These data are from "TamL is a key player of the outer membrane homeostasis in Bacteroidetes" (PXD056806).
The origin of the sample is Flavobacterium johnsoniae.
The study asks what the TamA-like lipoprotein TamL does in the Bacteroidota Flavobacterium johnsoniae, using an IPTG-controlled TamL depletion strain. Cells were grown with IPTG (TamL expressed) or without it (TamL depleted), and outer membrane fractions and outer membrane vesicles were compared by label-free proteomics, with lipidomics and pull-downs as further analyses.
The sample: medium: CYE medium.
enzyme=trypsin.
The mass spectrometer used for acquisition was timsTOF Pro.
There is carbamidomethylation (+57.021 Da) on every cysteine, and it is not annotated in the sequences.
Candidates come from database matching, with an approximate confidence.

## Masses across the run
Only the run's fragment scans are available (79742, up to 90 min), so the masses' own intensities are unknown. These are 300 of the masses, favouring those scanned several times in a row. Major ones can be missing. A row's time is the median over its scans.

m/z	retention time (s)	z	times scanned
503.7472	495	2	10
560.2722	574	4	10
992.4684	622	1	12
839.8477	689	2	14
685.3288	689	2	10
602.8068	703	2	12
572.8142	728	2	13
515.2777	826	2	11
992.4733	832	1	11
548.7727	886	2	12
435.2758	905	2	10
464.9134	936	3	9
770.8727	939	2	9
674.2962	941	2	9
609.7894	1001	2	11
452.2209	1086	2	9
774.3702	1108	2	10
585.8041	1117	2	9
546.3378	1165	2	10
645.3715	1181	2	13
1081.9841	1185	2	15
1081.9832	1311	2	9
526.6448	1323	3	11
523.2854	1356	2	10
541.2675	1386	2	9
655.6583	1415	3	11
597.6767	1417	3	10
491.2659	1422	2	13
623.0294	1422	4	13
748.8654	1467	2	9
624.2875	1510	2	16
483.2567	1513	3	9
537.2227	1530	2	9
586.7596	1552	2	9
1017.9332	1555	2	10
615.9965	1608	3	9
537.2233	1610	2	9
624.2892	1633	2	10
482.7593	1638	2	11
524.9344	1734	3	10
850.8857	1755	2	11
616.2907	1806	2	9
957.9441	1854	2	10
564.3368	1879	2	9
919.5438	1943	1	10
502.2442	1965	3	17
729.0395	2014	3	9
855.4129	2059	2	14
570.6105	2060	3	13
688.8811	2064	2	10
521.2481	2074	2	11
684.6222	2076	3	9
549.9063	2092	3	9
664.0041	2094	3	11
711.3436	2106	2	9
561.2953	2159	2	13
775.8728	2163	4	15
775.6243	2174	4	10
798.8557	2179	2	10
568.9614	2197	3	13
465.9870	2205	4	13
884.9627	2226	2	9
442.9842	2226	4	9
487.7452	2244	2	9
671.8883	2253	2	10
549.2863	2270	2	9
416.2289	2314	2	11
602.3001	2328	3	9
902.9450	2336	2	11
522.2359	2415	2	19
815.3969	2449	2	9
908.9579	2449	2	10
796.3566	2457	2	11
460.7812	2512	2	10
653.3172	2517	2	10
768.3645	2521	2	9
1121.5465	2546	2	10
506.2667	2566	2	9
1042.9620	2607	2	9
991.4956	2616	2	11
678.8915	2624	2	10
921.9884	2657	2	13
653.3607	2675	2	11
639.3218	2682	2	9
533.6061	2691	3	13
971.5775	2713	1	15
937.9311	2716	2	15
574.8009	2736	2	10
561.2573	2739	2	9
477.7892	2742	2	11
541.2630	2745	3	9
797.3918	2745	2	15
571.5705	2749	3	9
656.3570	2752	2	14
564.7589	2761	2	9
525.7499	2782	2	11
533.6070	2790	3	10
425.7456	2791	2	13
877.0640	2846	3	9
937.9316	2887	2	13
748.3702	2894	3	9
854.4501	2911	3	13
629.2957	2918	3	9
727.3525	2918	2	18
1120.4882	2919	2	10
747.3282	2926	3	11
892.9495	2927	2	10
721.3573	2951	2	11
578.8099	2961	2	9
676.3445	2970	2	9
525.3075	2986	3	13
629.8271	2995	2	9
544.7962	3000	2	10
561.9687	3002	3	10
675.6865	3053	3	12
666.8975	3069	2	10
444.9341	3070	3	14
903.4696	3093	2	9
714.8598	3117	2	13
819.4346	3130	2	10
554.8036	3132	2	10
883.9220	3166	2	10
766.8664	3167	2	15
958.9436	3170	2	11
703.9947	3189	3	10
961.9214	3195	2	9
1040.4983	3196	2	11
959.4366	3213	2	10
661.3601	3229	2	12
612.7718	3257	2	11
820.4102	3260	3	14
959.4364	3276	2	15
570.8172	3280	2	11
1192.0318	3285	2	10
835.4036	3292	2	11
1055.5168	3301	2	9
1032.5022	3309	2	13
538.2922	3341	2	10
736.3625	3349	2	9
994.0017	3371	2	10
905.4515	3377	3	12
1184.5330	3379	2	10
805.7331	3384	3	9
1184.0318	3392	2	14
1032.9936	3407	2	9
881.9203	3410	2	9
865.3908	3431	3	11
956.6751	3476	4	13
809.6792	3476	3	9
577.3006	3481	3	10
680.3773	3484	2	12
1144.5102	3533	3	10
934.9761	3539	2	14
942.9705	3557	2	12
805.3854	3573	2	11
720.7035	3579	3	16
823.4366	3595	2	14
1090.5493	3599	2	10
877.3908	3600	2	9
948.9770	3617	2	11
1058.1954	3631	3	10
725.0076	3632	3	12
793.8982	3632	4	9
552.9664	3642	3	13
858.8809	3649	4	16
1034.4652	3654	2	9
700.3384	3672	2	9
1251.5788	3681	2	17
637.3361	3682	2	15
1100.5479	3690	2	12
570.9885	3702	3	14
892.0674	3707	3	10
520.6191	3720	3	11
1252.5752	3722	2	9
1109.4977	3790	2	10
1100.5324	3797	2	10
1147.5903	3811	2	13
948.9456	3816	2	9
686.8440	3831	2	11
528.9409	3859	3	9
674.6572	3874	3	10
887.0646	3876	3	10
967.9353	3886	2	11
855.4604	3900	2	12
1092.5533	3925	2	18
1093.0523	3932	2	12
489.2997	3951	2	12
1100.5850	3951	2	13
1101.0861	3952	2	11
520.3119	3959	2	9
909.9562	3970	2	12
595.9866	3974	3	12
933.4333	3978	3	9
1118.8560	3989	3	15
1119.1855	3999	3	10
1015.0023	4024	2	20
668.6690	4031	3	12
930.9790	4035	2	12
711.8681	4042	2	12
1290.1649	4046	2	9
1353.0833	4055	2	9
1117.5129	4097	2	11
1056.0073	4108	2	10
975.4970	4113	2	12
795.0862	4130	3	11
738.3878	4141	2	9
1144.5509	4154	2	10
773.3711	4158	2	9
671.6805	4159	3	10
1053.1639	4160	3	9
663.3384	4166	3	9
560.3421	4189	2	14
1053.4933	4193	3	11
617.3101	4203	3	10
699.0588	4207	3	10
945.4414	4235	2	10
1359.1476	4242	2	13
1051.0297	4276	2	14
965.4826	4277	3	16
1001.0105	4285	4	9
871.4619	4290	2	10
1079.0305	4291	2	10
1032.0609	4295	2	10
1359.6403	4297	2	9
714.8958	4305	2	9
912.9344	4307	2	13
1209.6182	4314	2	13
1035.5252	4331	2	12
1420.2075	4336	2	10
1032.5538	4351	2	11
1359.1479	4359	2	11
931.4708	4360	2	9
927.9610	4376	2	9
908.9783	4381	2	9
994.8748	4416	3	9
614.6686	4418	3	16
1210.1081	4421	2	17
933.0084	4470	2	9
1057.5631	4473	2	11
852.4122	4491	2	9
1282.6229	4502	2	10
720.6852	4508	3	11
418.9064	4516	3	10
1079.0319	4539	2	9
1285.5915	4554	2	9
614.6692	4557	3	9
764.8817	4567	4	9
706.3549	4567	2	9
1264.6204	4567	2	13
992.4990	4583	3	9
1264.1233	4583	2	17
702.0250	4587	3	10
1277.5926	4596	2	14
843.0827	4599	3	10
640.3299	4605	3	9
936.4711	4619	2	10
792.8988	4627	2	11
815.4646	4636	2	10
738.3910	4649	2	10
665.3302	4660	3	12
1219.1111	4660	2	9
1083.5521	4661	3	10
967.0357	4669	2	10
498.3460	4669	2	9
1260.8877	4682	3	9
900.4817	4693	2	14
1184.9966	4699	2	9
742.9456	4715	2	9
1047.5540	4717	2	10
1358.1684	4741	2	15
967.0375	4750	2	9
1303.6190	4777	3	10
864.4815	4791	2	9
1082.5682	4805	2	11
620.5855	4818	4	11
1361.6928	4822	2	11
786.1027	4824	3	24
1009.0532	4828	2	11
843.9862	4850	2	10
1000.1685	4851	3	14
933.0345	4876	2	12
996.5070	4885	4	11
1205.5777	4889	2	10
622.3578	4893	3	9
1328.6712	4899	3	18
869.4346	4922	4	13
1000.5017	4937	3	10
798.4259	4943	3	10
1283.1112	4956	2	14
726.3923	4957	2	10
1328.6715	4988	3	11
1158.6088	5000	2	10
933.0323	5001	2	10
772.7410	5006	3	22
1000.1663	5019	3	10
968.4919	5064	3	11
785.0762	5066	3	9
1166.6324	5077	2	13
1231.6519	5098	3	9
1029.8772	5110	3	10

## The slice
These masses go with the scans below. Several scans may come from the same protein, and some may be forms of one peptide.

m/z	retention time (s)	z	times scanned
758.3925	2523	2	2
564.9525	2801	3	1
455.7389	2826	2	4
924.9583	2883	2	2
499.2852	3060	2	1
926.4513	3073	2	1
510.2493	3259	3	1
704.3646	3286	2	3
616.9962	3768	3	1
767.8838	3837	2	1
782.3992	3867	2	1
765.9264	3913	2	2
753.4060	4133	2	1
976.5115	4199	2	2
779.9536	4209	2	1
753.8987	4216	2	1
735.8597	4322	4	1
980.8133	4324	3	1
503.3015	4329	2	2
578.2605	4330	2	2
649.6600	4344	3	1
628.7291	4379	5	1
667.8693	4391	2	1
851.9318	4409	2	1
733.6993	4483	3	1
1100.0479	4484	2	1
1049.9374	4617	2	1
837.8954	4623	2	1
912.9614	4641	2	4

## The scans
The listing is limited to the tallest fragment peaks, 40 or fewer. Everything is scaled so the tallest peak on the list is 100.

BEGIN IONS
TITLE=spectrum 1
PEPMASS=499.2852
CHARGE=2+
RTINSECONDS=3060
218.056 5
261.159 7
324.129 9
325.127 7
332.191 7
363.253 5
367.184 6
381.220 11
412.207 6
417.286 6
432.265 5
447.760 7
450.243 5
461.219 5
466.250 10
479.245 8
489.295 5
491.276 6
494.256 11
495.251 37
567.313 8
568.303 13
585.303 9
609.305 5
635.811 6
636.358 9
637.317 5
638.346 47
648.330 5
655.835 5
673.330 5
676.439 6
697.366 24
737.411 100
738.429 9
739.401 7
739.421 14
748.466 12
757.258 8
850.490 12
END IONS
Matches:
1. FLVAWHPK (very strong, 99%)
Interpreted peaks:
381.220 → y3
567.313 → y4
638.346 → y5
737.411 → y6
850.490 → y7
261.159 → b2

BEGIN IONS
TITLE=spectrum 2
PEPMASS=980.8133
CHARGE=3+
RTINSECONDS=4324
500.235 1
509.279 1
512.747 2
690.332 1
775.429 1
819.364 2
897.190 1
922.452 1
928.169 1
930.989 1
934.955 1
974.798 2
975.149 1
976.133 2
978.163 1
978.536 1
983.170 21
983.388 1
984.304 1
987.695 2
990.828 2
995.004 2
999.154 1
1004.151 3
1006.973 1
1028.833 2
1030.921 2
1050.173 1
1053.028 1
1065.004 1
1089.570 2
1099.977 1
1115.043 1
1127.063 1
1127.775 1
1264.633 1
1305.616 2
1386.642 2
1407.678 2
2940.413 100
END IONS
Matches:
1. GIDVDNVTHVVNYQLPDEIETYNHR (weak, 60%)
Interpreted peaks:
690.332 → y5
819.364 → y6
1386.642 → y11
500.235 → b5
1053.028 → b19-NH3²⁺
974.798 → parent-H2O³⁺
975.149 → parent-NH3³⁺
2940.413 → parent

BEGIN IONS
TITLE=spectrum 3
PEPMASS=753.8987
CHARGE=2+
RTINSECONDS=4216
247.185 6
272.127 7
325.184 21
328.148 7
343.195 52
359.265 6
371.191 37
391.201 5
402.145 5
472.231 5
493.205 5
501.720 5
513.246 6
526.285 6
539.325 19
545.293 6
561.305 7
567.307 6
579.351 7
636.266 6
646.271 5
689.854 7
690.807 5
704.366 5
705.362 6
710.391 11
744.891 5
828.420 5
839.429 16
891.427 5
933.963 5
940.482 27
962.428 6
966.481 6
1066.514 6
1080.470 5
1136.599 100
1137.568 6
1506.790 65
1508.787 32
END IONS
Matches:
1. VN[+0.9840]GVPVTEMGYLVK (very strong, 98%)
Interpreted peaks:
359.265 → y3
579.351 → y5
710.391 → y6
839.429 → y7
940.482 → y8
1136.599 → y10
704.366 → y13²⁺
272.127 → b3
371.191 → b4
567.307 → b6
343.195 → a4
744.891 → parent-H2O²⁺
1506.790 → parent

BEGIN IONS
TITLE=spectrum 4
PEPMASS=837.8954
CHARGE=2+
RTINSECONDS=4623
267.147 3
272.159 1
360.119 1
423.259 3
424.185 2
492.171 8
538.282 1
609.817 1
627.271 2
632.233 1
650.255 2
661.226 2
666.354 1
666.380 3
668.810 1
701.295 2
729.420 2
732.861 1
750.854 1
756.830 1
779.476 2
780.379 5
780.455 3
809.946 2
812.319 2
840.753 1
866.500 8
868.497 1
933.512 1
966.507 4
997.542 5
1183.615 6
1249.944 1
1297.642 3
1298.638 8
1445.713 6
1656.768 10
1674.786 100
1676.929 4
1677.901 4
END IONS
Matches:
1. DNFDWMSLKDYLK (very strong, 99%)
Interpreted peaks:
423.259 → y3
538.282 → y4
666.380 → y5
779.476 → y6
866.500 → y7
997.542 → y8
1183.615 → y9
1298.638 → y10
1445.713 → y11
780.379 → y12²⁺
492.171 → b4
360.119 → b3-NH3
661.226 → b5-NH3
1674.786 → parent

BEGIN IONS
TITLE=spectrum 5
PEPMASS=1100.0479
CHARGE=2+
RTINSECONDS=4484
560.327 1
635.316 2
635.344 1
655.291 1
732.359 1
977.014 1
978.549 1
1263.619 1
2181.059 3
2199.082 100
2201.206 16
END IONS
Matches:
1. MDKNTTGLLLFTNDTDMIR (weak, 60%)
Interpreted peaks:
635.316 → y5
977.014 → y17²⁺
2199.082 → parent

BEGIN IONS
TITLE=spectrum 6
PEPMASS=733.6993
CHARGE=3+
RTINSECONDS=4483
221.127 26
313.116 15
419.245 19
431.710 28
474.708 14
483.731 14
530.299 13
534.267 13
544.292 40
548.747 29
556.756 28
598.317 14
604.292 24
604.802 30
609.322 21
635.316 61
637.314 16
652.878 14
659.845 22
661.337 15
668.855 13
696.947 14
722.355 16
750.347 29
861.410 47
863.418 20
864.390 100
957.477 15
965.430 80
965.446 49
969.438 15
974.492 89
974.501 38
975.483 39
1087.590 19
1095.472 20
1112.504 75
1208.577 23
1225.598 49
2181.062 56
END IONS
Matches:
1. MDKNTTGLLLFTNDTDMIR (very strong, 99%)
Interpreted peaks:
419.245 → y3
534.267 → y4
635.316 → y5
750.347 → y6
864.390 → y7
965.430 → y8
1112.504 → y9
556.756 → y9²⁺
1225.598 → y10
861.410 → b8
974.501 → b9
1087.590 → b10
544.292 → b10²⁺
474.708 → y8-NH3²⁺
1095.472 → y9-NH3
1208.577 → y10-NH3
604.292 → y10-H2O²⁺
661.337 → y11-NH3²⁺
957.477 → b9-NH3
609.322 → b11-NH3²⁺
659.845 → b12-NH3²⁺

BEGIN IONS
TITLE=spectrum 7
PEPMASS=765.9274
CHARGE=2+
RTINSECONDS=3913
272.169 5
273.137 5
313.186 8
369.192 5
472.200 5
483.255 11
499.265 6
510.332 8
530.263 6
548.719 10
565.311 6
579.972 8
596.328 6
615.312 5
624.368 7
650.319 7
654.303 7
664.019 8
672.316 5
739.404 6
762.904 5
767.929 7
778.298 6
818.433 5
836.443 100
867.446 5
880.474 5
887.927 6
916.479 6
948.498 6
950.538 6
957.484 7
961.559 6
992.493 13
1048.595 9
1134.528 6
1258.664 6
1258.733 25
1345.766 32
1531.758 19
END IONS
Matches:
1. NASPIVLPPLMHNK (strong, 90%)
Interpreted peaks:
836.443 → y7
1048.595 → y9
1258.733 → y11
1345.766 → y12
483.255 → b5

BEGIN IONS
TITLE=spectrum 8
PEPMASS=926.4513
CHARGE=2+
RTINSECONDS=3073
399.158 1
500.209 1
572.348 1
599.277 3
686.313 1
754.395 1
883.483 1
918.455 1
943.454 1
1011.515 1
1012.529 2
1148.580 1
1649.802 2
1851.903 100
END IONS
Matches:
1. NSGSATVSHEFYLVNAR (weak, 60%)
Interpreted peaks:
572.348 → y5
1011.515 → y8
1148.580 → y9
399.158 → b5-H2O
500.209 → b6-H2O
599.277 → b7-H2O
686.313 → b8-H2O
1851.903 → parent

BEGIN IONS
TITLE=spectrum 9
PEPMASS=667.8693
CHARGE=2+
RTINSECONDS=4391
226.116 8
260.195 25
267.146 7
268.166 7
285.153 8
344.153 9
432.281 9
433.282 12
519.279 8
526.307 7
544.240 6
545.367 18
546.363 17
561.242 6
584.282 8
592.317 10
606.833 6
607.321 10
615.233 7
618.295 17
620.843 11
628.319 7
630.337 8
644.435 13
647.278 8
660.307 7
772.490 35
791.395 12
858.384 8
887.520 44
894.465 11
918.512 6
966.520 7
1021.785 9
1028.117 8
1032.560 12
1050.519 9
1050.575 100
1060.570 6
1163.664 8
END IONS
Matches:
1. NGIYDQVITALK (very strong, 99%)
Interpreted peaks:
260.195 → y2
432.281 → y4
545.367 → y5
644.435 → y6
772.490 → y7
887.520 → y8
1050.575 → y9
1163.664 → y10
285.153 → b3
1032.560 → y9-H2O
267.146 → b3-H2O

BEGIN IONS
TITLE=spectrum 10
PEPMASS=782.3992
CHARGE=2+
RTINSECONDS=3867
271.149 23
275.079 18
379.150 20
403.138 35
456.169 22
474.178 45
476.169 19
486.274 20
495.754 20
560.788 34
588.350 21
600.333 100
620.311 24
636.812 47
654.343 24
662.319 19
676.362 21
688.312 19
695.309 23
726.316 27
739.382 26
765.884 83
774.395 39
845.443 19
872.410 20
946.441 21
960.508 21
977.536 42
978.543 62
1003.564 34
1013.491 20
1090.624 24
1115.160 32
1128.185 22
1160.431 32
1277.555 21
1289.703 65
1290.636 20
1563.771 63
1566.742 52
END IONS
Matches:
1. CNQALTYLPQLDK (very strong, 99%)
Interpreted peaks:
600.333 → y5
977.536 → y8
1090.624 → y9
1289.703 → y11
275.079 → b2
403.138 → b3
474.178 → b4
688.312 → b6
960.508 → y8-NH3
456.169 → b4-H2O
946.441 → b8-H2O

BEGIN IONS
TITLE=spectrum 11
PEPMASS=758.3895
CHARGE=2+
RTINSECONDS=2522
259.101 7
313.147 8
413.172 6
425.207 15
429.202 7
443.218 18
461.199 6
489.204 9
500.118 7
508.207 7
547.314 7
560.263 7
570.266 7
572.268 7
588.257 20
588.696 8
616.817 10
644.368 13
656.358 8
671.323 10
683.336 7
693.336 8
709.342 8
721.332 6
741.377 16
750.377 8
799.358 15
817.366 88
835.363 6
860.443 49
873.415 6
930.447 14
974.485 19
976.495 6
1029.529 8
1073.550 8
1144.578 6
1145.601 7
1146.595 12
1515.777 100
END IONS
Matches:
1. IGNSAVNTDPLTSAR (strong, 90%)
Interpreted peaks:
547.314 → y5
644.368 → y6
860.443 → y8
974.485 → y9
1073.550 → y10
1144.578 → y11
443.218 → b5
741.377 → y7-H2O
693.336 → y14-NH3²⁺
425.207 → b5-H2O
259.101 → internal-GNS

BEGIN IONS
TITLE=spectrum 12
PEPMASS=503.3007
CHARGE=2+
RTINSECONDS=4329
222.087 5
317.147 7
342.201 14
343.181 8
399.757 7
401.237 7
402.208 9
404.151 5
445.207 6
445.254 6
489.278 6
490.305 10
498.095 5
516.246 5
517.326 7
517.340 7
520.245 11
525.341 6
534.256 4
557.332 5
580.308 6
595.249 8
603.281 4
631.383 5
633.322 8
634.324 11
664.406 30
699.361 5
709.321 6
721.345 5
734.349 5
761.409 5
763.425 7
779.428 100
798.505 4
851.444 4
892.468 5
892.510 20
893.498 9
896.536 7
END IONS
Matches:
1. ILDFISAVK (very strong, 99%)
Interpreted peaks:
517.340 → y5
664.406 → y6
779.428 → y7
892.510 → y8
342.201 → b3
489.278 → b4
761.409 → y7-H2O

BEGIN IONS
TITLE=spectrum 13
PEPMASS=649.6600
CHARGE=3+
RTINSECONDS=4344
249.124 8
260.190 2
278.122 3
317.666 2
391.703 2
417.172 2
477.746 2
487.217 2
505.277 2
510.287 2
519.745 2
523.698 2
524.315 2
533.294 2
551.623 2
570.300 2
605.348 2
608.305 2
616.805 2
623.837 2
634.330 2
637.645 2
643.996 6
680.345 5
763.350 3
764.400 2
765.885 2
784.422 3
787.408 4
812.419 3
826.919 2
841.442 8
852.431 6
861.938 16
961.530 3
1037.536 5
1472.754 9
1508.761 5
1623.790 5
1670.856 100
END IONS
Matches:
1. FEPTIQGHFAEGMLELK (strong, 90%)
Interpreted peaks:
1037.536 → y9
680.345 → y12²⁺
1472.754 → y13
787.408 → y14²⁺
1670.856 → y15
826.919 → y15-H2O²⁺
570.300 → b5-H2O
249.124 → a2
643.996 → parent-NH3³⁺
634.330 → internal-PTIQGH

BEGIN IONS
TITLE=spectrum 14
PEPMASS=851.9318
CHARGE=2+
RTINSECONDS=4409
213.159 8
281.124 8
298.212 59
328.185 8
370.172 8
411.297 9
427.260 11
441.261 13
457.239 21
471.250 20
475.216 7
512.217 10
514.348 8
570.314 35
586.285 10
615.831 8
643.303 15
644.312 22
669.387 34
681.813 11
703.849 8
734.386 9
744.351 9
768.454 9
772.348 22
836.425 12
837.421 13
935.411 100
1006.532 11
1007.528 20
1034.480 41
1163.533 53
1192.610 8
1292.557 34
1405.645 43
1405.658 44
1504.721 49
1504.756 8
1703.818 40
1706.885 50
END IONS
Matches:
1. VVVIEEVYEGEYFK (very strong, 99%)
Interpreted peaks:
457.239 → y3
586.285 → y4
643.303 → y5
772.348 → y6
935.411 → y7
1034.480 → y8
1163.533 → y9
1292.557 → y10
1405.658 → y11
1504.721 → y12
298.212 → b3
411.297 → b4
669.387 → b6
768.454 → b7
744.351 → y12-NH3²⁺
213.159 → internal-VI
Likely also present: SGFGYWGILNNNAYK, charge 2, m/z 852.41; its peaks: b5 512.217, y7 836.425, y9 1006.532, y10 1192.610

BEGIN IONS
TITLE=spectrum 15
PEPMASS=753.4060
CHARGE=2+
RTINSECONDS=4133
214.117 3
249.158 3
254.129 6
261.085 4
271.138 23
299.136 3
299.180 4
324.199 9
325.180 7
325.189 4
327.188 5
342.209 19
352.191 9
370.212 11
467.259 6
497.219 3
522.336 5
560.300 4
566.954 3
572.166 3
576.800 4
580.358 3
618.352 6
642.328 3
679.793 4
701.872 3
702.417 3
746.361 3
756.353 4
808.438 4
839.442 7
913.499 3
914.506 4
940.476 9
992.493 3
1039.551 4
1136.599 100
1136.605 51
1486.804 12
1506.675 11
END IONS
Compared with scan 3, this peptide measures about 0.99 Da lighter. Shared peaks include that scan's y7, y8 and y10. Shifted by that mass: scan 3's b3 to 271.138, b4 to 370.212.
Matches:
1. VNGVPVTEMGYLVK (very strong, 99%)
Interpreted peaks:
522.336 → y4
839.442 → y7
940.476 → y8
1039.551 → y9
1136.599 → y10
214.117 → b2
271.138 → b3
370.212 → b4
467.259 → b5
560.300 → y10-NH3²⁺

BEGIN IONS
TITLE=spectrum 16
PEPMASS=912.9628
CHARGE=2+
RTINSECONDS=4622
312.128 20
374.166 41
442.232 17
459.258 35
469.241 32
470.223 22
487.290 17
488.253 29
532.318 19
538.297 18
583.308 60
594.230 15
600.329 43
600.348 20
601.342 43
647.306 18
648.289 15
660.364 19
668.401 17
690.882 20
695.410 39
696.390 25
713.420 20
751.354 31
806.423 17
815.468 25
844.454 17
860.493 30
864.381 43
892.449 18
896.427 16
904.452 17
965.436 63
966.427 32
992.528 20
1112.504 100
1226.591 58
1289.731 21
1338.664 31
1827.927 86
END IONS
Against scan 6, the neutral mass is about 374.17 Da lighter. The peaks in common include that scan's y7, y8 and y9. Shifted by that mass: scan 6's b9 to 600.329 (b6 here), b10 to 713.420 (b7 here).
Matches:
1. NTTGLLLFTNDTDMIR (strong, 90%)
Interpreted peaks:
864.381 → y7
965.436 → y8
1112.504 → y9
1338.664 → y11
374.166 → b4
600.329 → b6
713.420 → b7
860.493 → b8
469.241 → b5-H2O
470.223 → b5-NH3
583.308 → b6-NH3
695.410 → b7-H2O
696.390 → b7-NH3
904.452 → parent-NH3²⁺

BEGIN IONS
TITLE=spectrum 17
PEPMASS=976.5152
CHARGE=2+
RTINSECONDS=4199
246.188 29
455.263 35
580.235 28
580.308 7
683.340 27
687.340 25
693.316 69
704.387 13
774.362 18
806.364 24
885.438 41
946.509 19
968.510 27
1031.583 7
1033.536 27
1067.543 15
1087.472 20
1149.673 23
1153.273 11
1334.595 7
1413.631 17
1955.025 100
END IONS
Matches:
1. LAYDTEILSEIKENSVK (weak, 45%)
2. LAYDTEIISEIKENSVK (weak, 45%)
Interpreted peaks under the best match:
704.387 → y6
946.509 → y8
1033.536 → y9
693.316 → b6

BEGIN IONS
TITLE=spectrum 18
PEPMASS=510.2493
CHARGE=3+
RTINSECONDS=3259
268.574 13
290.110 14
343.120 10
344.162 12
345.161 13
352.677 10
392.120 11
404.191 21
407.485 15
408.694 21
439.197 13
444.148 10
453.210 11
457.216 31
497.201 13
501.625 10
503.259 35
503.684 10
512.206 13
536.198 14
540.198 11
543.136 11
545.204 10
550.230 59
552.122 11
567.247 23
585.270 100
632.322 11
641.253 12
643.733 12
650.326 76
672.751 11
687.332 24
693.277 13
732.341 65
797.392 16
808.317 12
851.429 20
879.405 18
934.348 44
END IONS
Matches:
1. NRGEQFFFVNDR (very strong, 99%)
Interpreted peaks:
404.191 → y3
503.259 → y4
650.326 → y5
797.392 → y6
457.216 → b4
585.270 → b5
732.341 → b6
879.405 → b7
632.322 → y5-H2O
439.197 → b4-H2O

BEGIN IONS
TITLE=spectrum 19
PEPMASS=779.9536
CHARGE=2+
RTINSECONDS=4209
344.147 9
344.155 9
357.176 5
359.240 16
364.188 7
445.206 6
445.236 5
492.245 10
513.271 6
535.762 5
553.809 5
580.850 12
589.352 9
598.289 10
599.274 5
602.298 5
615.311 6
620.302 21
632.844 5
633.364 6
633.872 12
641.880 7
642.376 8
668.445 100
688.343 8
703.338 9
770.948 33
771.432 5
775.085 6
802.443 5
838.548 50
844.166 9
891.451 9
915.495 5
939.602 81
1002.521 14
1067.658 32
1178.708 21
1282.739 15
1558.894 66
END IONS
Matches:
1. YISQQTGLPLVIAR (very strong, 99%)
Interpreted peaks:
359.240 → y3
668.445 → y6
838.548 → y8
939.602 → y9
1067.658 → y10
1282.739 → y12
641.880 → y12²⁺
364.188 → b3
492.245 → b4
620.302 → b5
891.451 → b8
1178.708 → y11-NH3
589.352 → y11-H2O²⁺
633.364 → y12-NH3²⁺
602.298 → b5-H2O
703.338 → b6-H2O
770.948 → parent-H2O²⁺
771.432 → parent-NH3²⁺
1558.894 → parent
344.155 → internal-SQQ
445.206 → internal-SQQT
642.376 → y12²⁺ iso1

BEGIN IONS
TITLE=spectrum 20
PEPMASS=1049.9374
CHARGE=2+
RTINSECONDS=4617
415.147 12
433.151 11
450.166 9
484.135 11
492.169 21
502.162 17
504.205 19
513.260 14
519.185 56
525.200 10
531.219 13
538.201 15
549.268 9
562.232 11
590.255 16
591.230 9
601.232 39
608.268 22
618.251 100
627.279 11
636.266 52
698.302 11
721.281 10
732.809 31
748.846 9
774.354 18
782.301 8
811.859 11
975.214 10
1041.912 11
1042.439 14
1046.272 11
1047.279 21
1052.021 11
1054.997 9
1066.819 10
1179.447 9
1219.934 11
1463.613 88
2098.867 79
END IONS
Matches:
1. DYNGSVPSDDQFFDSFMK (weak, 60%)
Interpreted peaks:
627.279 → y5
774.354 → y6
1463.613 → y12
450.166 → b4
636.266 → b6
519.185 → b5-H2O
618.251 → b6-H2O
608.268 → a6
2098.867 → parent
415.147 → internal-PSDD

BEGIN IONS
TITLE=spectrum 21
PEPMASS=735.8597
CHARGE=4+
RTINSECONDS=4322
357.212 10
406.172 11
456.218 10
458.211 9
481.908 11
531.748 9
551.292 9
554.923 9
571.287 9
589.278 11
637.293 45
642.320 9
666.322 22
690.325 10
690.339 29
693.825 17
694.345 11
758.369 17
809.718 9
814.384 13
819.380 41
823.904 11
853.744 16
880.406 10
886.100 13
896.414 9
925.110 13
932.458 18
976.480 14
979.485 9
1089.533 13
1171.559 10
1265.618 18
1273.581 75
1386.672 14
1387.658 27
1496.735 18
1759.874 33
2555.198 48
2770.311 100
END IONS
Matches:
1. GIDVDNVTHVVNYQLPDEIETYNHR (strong, 90%)
Interpreted peaks:
589.278 → y4
690.325 → y5
819.380 → y6
932.458 → y7
1273.581 → y10
637.293 → y10²⁺
1386.672 → y11
693.825 → y11²⁺
896.414 → y14²⁺
2770.311 → y23
814.384 → b8
458.211 → y7-NH3²⁺
1496.735 → y12-H2O
406.172 → internal-NYQ

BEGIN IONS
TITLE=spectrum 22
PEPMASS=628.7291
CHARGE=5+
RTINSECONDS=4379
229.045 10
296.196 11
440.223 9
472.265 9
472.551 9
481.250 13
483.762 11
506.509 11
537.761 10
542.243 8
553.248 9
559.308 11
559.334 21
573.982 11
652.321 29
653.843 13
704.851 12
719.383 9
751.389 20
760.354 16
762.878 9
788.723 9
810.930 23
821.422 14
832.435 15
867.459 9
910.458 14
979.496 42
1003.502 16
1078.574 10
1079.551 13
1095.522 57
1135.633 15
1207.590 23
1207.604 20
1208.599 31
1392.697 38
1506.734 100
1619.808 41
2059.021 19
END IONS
Matches: unassigned
Some peaks fit a peptide that may have been co-isolated: LTVPGNHFVVASGELINGQEVFSADHFKK, charge 5, m/z 628.93; its peaks: y4 559.334, b7 719.383, y7 832.435, y8 979.496, y9 1078.574, b11 1135.633, y10 1207.604, y12 1392.697, y13 1506.734, y14 1619.808

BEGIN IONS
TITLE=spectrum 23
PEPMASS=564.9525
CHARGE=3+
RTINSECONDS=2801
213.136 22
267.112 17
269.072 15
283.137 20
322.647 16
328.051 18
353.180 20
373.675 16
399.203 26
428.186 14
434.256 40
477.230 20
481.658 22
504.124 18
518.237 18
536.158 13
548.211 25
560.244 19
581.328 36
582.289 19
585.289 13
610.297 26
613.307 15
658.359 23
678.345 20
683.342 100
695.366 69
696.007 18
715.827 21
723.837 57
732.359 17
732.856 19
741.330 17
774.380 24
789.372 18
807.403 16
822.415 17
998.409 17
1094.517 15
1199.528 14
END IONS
Matches:
1. TKPANGNWENFSSLK (strong, 90%)
Interpreted peaks:
434.256 → y4
581.328 → y5
695.366 → y6
732.359 → y13²⁺
683.342 → b7
678.345 → y6-NH3
723.837 → y13-NH3²⁺
283.137 → internal-PAN
732.856 → y13²⁺ iso1

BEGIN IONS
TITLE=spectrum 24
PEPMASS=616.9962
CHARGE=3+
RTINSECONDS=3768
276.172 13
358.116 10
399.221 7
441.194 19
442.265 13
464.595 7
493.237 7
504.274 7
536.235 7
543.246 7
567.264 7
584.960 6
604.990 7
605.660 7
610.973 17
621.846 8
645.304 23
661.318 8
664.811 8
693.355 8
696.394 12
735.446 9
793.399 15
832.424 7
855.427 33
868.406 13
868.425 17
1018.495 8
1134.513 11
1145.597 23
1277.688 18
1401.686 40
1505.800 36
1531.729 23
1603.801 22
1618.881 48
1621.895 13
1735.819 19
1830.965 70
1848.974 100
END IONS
Matches:
1. ETLDLGRDDVFKVDVK (strong, 90%)
Interpreted peaks:
735.446 → y6
1277.688 → y11
1505.800 → y13
1618.881 → y14
1603.801 → b14
442.265 → y4-H2O
441.194 → b4-H2O
793.399 → b14-H2O²⁺
1848.974 → parent

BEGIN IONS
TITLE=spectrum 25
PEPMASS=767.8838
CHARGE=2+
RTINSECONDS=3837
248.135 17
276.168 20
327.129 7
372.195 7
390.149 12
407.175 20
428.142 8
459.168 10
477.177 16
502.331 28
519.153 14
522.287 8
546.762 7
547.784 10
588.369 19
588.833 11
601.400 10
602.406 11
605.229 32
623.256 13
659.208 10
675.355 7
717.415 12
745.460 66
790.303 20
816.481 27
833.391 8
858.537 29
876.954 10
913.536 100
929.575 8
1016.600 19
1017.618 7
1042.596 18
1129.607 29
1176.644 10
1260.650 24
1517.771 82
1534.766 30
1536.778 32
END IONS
Matches:
1. [-17.0265]-QFM[+15.9949]SEPVEITVGAK (strong, 90%)
Interpreted peaks:
588.369 → y6
717.415 → y7
816.481 → y8
913.536 → y9
1129.607 → y11
Likely also present: DANGCSAIGSVLITR, charge 2, m/z 767.39; its peaks: y2 276.168, y4 502.331, y5 601.400, y7 745.460, y8 858.537, y9 929.575, y11 1176.644

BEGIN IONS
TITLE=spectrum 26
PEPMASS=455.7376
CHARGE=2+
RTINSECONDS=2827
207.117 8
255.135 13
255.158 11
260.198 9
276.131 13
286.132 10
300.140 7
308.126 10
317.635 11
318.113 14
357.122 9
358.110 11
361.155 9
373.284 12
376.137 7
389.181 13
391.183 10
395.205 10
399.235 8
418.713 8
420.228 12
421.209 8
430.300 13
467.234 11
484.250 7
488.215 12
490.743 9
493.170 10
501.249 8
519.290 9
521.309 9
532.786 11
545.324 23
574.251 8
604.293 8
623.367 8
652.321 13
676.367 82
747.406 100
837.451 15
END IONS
Matches:
1. YAMDGIIK (very strong, 99%)
Interpreted peaks:
260.198 → y2
373.284 → y3
430.300 → y4
545.324 → y5
676.367 → y6
747.406 → y7
318.113 → internal-AMD

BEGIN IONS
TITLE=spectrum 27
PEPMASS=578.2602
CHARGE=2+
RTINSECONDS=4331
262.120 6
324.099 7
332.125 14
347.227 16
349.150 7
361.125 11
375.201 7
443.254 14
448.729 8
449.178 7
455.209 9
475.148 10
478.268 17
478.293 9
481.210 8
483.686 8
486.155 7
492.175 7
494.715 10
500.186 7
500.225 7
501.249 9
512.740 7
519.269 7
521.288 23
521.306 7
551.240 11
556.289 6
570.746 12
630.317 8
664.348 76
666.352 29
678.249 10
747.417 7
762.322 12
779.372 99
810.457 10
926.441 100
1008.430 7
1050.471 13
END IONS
Compared with scan 4, the neutral mass is about 519.27 Da lighter. Shared peaks include scan 4's b4. Moved by the same mass: scan 4's y7 to 347.227 (y3 here), y8 to 478.268 (y4 here), y9 to 664.348 (y5 here), y10 to 779.372 (y6 here), y11 to 926.441 (y7 here).
Matches:
1. DNFDWMSLK (very strong, 99%)
Interpreted peaks:
347.227 → y3
478.268 → y4
664.348 → y5
779.372 → y6
926.441 → y7
492.175 → b4
678.249 → b5
455.209 → y7-NH3²⁺
475.148 → b4-NH3
349.150 → a3
262.120 → internal-NF
449.178 → internal-FDW

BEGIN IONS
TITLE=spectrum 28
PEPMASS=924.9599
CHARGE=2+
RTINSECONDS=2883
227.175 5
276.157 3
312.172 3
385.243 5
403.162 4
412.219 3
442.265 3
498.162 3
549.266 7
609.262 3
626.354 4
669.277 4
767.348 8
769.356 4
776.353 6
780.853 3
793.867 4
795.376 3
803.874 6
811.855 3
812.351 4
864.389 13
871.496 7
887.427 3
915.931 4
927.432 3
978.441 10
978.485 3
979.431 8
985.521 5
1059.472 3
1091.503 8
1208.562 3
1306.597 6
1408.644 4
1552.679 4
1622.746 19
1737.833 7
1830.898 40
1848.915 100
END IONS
Matches:
1. LLASGTTNLNSNNSWEK (very strong, 99%)
Interpreted peaks:
276.157 → y2
549.266 → y4
864.389 → y7
978.441 → y8
1091.503 → y9
1306.597 → y11
776.353 → y14²⁺
1622.746 → y15
227.175 → b2
385.243 → b4
442.265 → b5
871.496 → b9
985.521 → b10
767.348 → y14-H2O²⁺
626.354 → b7-H2O
1848.915 → parent
403.162 → internal-SWE

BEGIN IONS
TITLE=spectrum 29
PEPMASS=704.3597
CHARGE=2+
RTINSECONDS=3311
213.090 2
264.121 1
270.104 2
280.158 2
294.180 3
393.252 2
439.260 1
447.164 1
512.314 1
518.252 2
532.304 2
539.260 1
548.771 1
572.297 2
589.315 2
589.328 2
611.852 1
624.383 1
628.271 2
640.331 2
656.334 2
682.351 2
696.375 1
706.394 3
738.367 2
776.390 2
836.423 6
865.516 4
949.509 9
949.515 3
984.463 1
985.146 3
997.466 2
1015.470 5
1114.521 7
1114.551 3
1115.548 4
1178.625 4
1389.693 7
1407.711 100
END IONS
Matches:
1. ETLDLGRDDVFK (strong, 90%)
Interpreted peaks:
294.180 → y2
393.252 → y3
836.423 → y7
949.509 → y8
589.315 → y10²⁺
572.297 → b5
1015.470 → b9
1114.551 → b10
213.090 → b2-H2O
997.466 → b9-H2O
548.771 → b10-H2O²⁺
1407.711 → parent

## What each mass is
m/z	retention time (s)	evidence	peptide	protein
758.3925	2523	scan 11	IGNSAVNTDPLTSAR	RagB/SusD domain protein (A5FCG9)
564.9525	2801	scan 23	TKPANGNWENFSSLK	adenosine deaminase (A5FE69)
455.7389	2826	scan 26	YAMDGIIK	Phosphatidylserine decarboxylase (A0A1M7BAI2)
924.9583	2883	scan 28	LLASGTTNLNSNNSWEK	RagB/SusD domain protein (A5FCG9)
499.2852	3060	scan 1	FLVAWHPK	Phosphatidylserine decarboxylase (A0A1M7BAI2)
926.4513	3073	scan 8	NSGSATVSHEFYLVNAR (uncertain)	RNA helicase (A0A1M7BQJ1), if the peptide is right
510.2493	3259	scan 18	NRGEQFFFVNDR	mutL
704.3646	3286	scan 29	ETLDLGRDDVFK	RNA helicase (A0A1M7BQJ1)
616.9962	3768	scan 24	ETLDLGRDDVFKVDVK	RNA helicase (A0A1M7BQJ1)
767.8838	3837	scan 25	[-17.0265]-QFM[+15.9949]SEPVEITVGAK	RNA helicase (A0A1M7BQJ1)
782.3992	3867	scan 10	CNQALTYLPQLDK	Starch-binding associating with outer membrane (A0A1M5M536)
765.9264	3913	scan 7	NASPIVLPPLMHNK	AAA ATPase, central domain protein (A5FFF0)
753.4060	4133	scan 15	VNGVPVTEMGYLVK	Ribosomal large subunit pseudouridine synthase B (A0A1M5GUI8)
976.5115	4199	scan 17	LAYDTEILSEIKENSVK (I or L uncertain)	Oxygen sensor histidine kinase NreB (A0A1M5IMM5)
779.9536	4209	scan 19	YISQQTGLPLVIAR	AAA ATPase, central domain protein (A5FFF0)
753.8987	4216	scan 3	VN[+0.9840]GVPVTEMGYLVK	Ribosomal large subunit pseudouridine synthase B (A0A1M5GUI8)
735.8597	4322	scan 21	GIDVDNVTHVVNYQLPDEIETYNHR	RNA helicase (A0A1M7BQJ1)
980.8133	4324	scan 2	GIDVDNVTHVVNYQLPDEIETYNHR (uncertain)	RNA helicase (A0A1M7BQJ1), if the peptide is right
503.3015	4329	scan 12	ILDFISAVK	AAA ATPase, central domain protein (A5FFF0)
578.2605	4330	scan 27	DNFDWMSLK	RNA helicase (A0A1M7BQJ1)
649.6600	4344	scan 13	FEPTIQGHFAEGMLELK	adenosine deaminase (A5FE69)
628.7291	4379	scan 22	unknown	-
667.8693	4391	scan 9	NGIYDQVITALK	NADP-dependent alcohol dehydrogenase (A0A1M5RZC6)
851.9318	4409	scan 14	VVVIEEVYEGEYFK	Phosphatidylserine decarboxylase (A0A1M7BAI2)
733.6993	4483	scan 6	MDKNTTGLLLFTNDTDMIR	Ribosomal large subunit pseudouridine synthase B (A0A1M5GUI8)
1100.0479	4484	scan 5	MDKNTTGLLLFTNDTDMIR (uncertain)	Ribosomal large subunit pseudouridine synthase B (A0A1M5GUI8), if the peptide is right
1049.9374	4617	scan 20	DYNGSVPSDDQFFDSFMK (uncertain)	adenosine deaminase (A5FE69), if the peptide is right
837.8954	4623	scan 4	DNFDWMSLKDYLK	RNA helicase (A0A1M7BQJ1)
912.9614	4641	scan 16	NTTGLLLFTNDTDMIR	Ribosomal large subunit pseudouridine synthase B (A0A1M5GUI8)

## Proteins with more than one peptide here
- Scans 1, 14 and 26: 3 peptides of Phosphatidylserine decarboxylase (SAMN05444388_105344, A0A1M7BAI2). These scans cover residues 74-87, 107-114 and 123-130 of its 217 residues.
- Scans 3, 6, 15 and 16: 3 peptides of Ribosomal large subunit pseudouridine synthase B (SAMN05444388_101561, A0A1M5GUI8). These scans cover residues 98-111 and 170-188 of its 302 residues. Scan 5 may belong here too.
- Scans 4, 21, 24, 25, 27 and 29: 6 peptides of RNA helicase (SAMN05444388_105149, A0A1M7BQJ1). These scans cover residues 197-210, 305-329 and 473-501 of its 634 residues. Scans 2 and 8 may belong here too.
- Scans 7, 12 and 19: 3 peptides of AAA ATPase, central domain protein (Fjoh_3059, A5FFF0). These scans cover residues 83-105 and 137-150 of its 363 residues.
- Scans 11 and 28: 2 peptides of RagB/SusD domain protein (Fjoh_4094, A5FCG9). These scans cover residues 310-326 and 564-578 of its 666 residues.
- Scans 13 and 23: 2 peptides of adenosine deaminase (Fjoh_3493, A5FE69). These scans cover residues 82-96 and 134-150 of its 471 residues. Scan 20 may belong here too.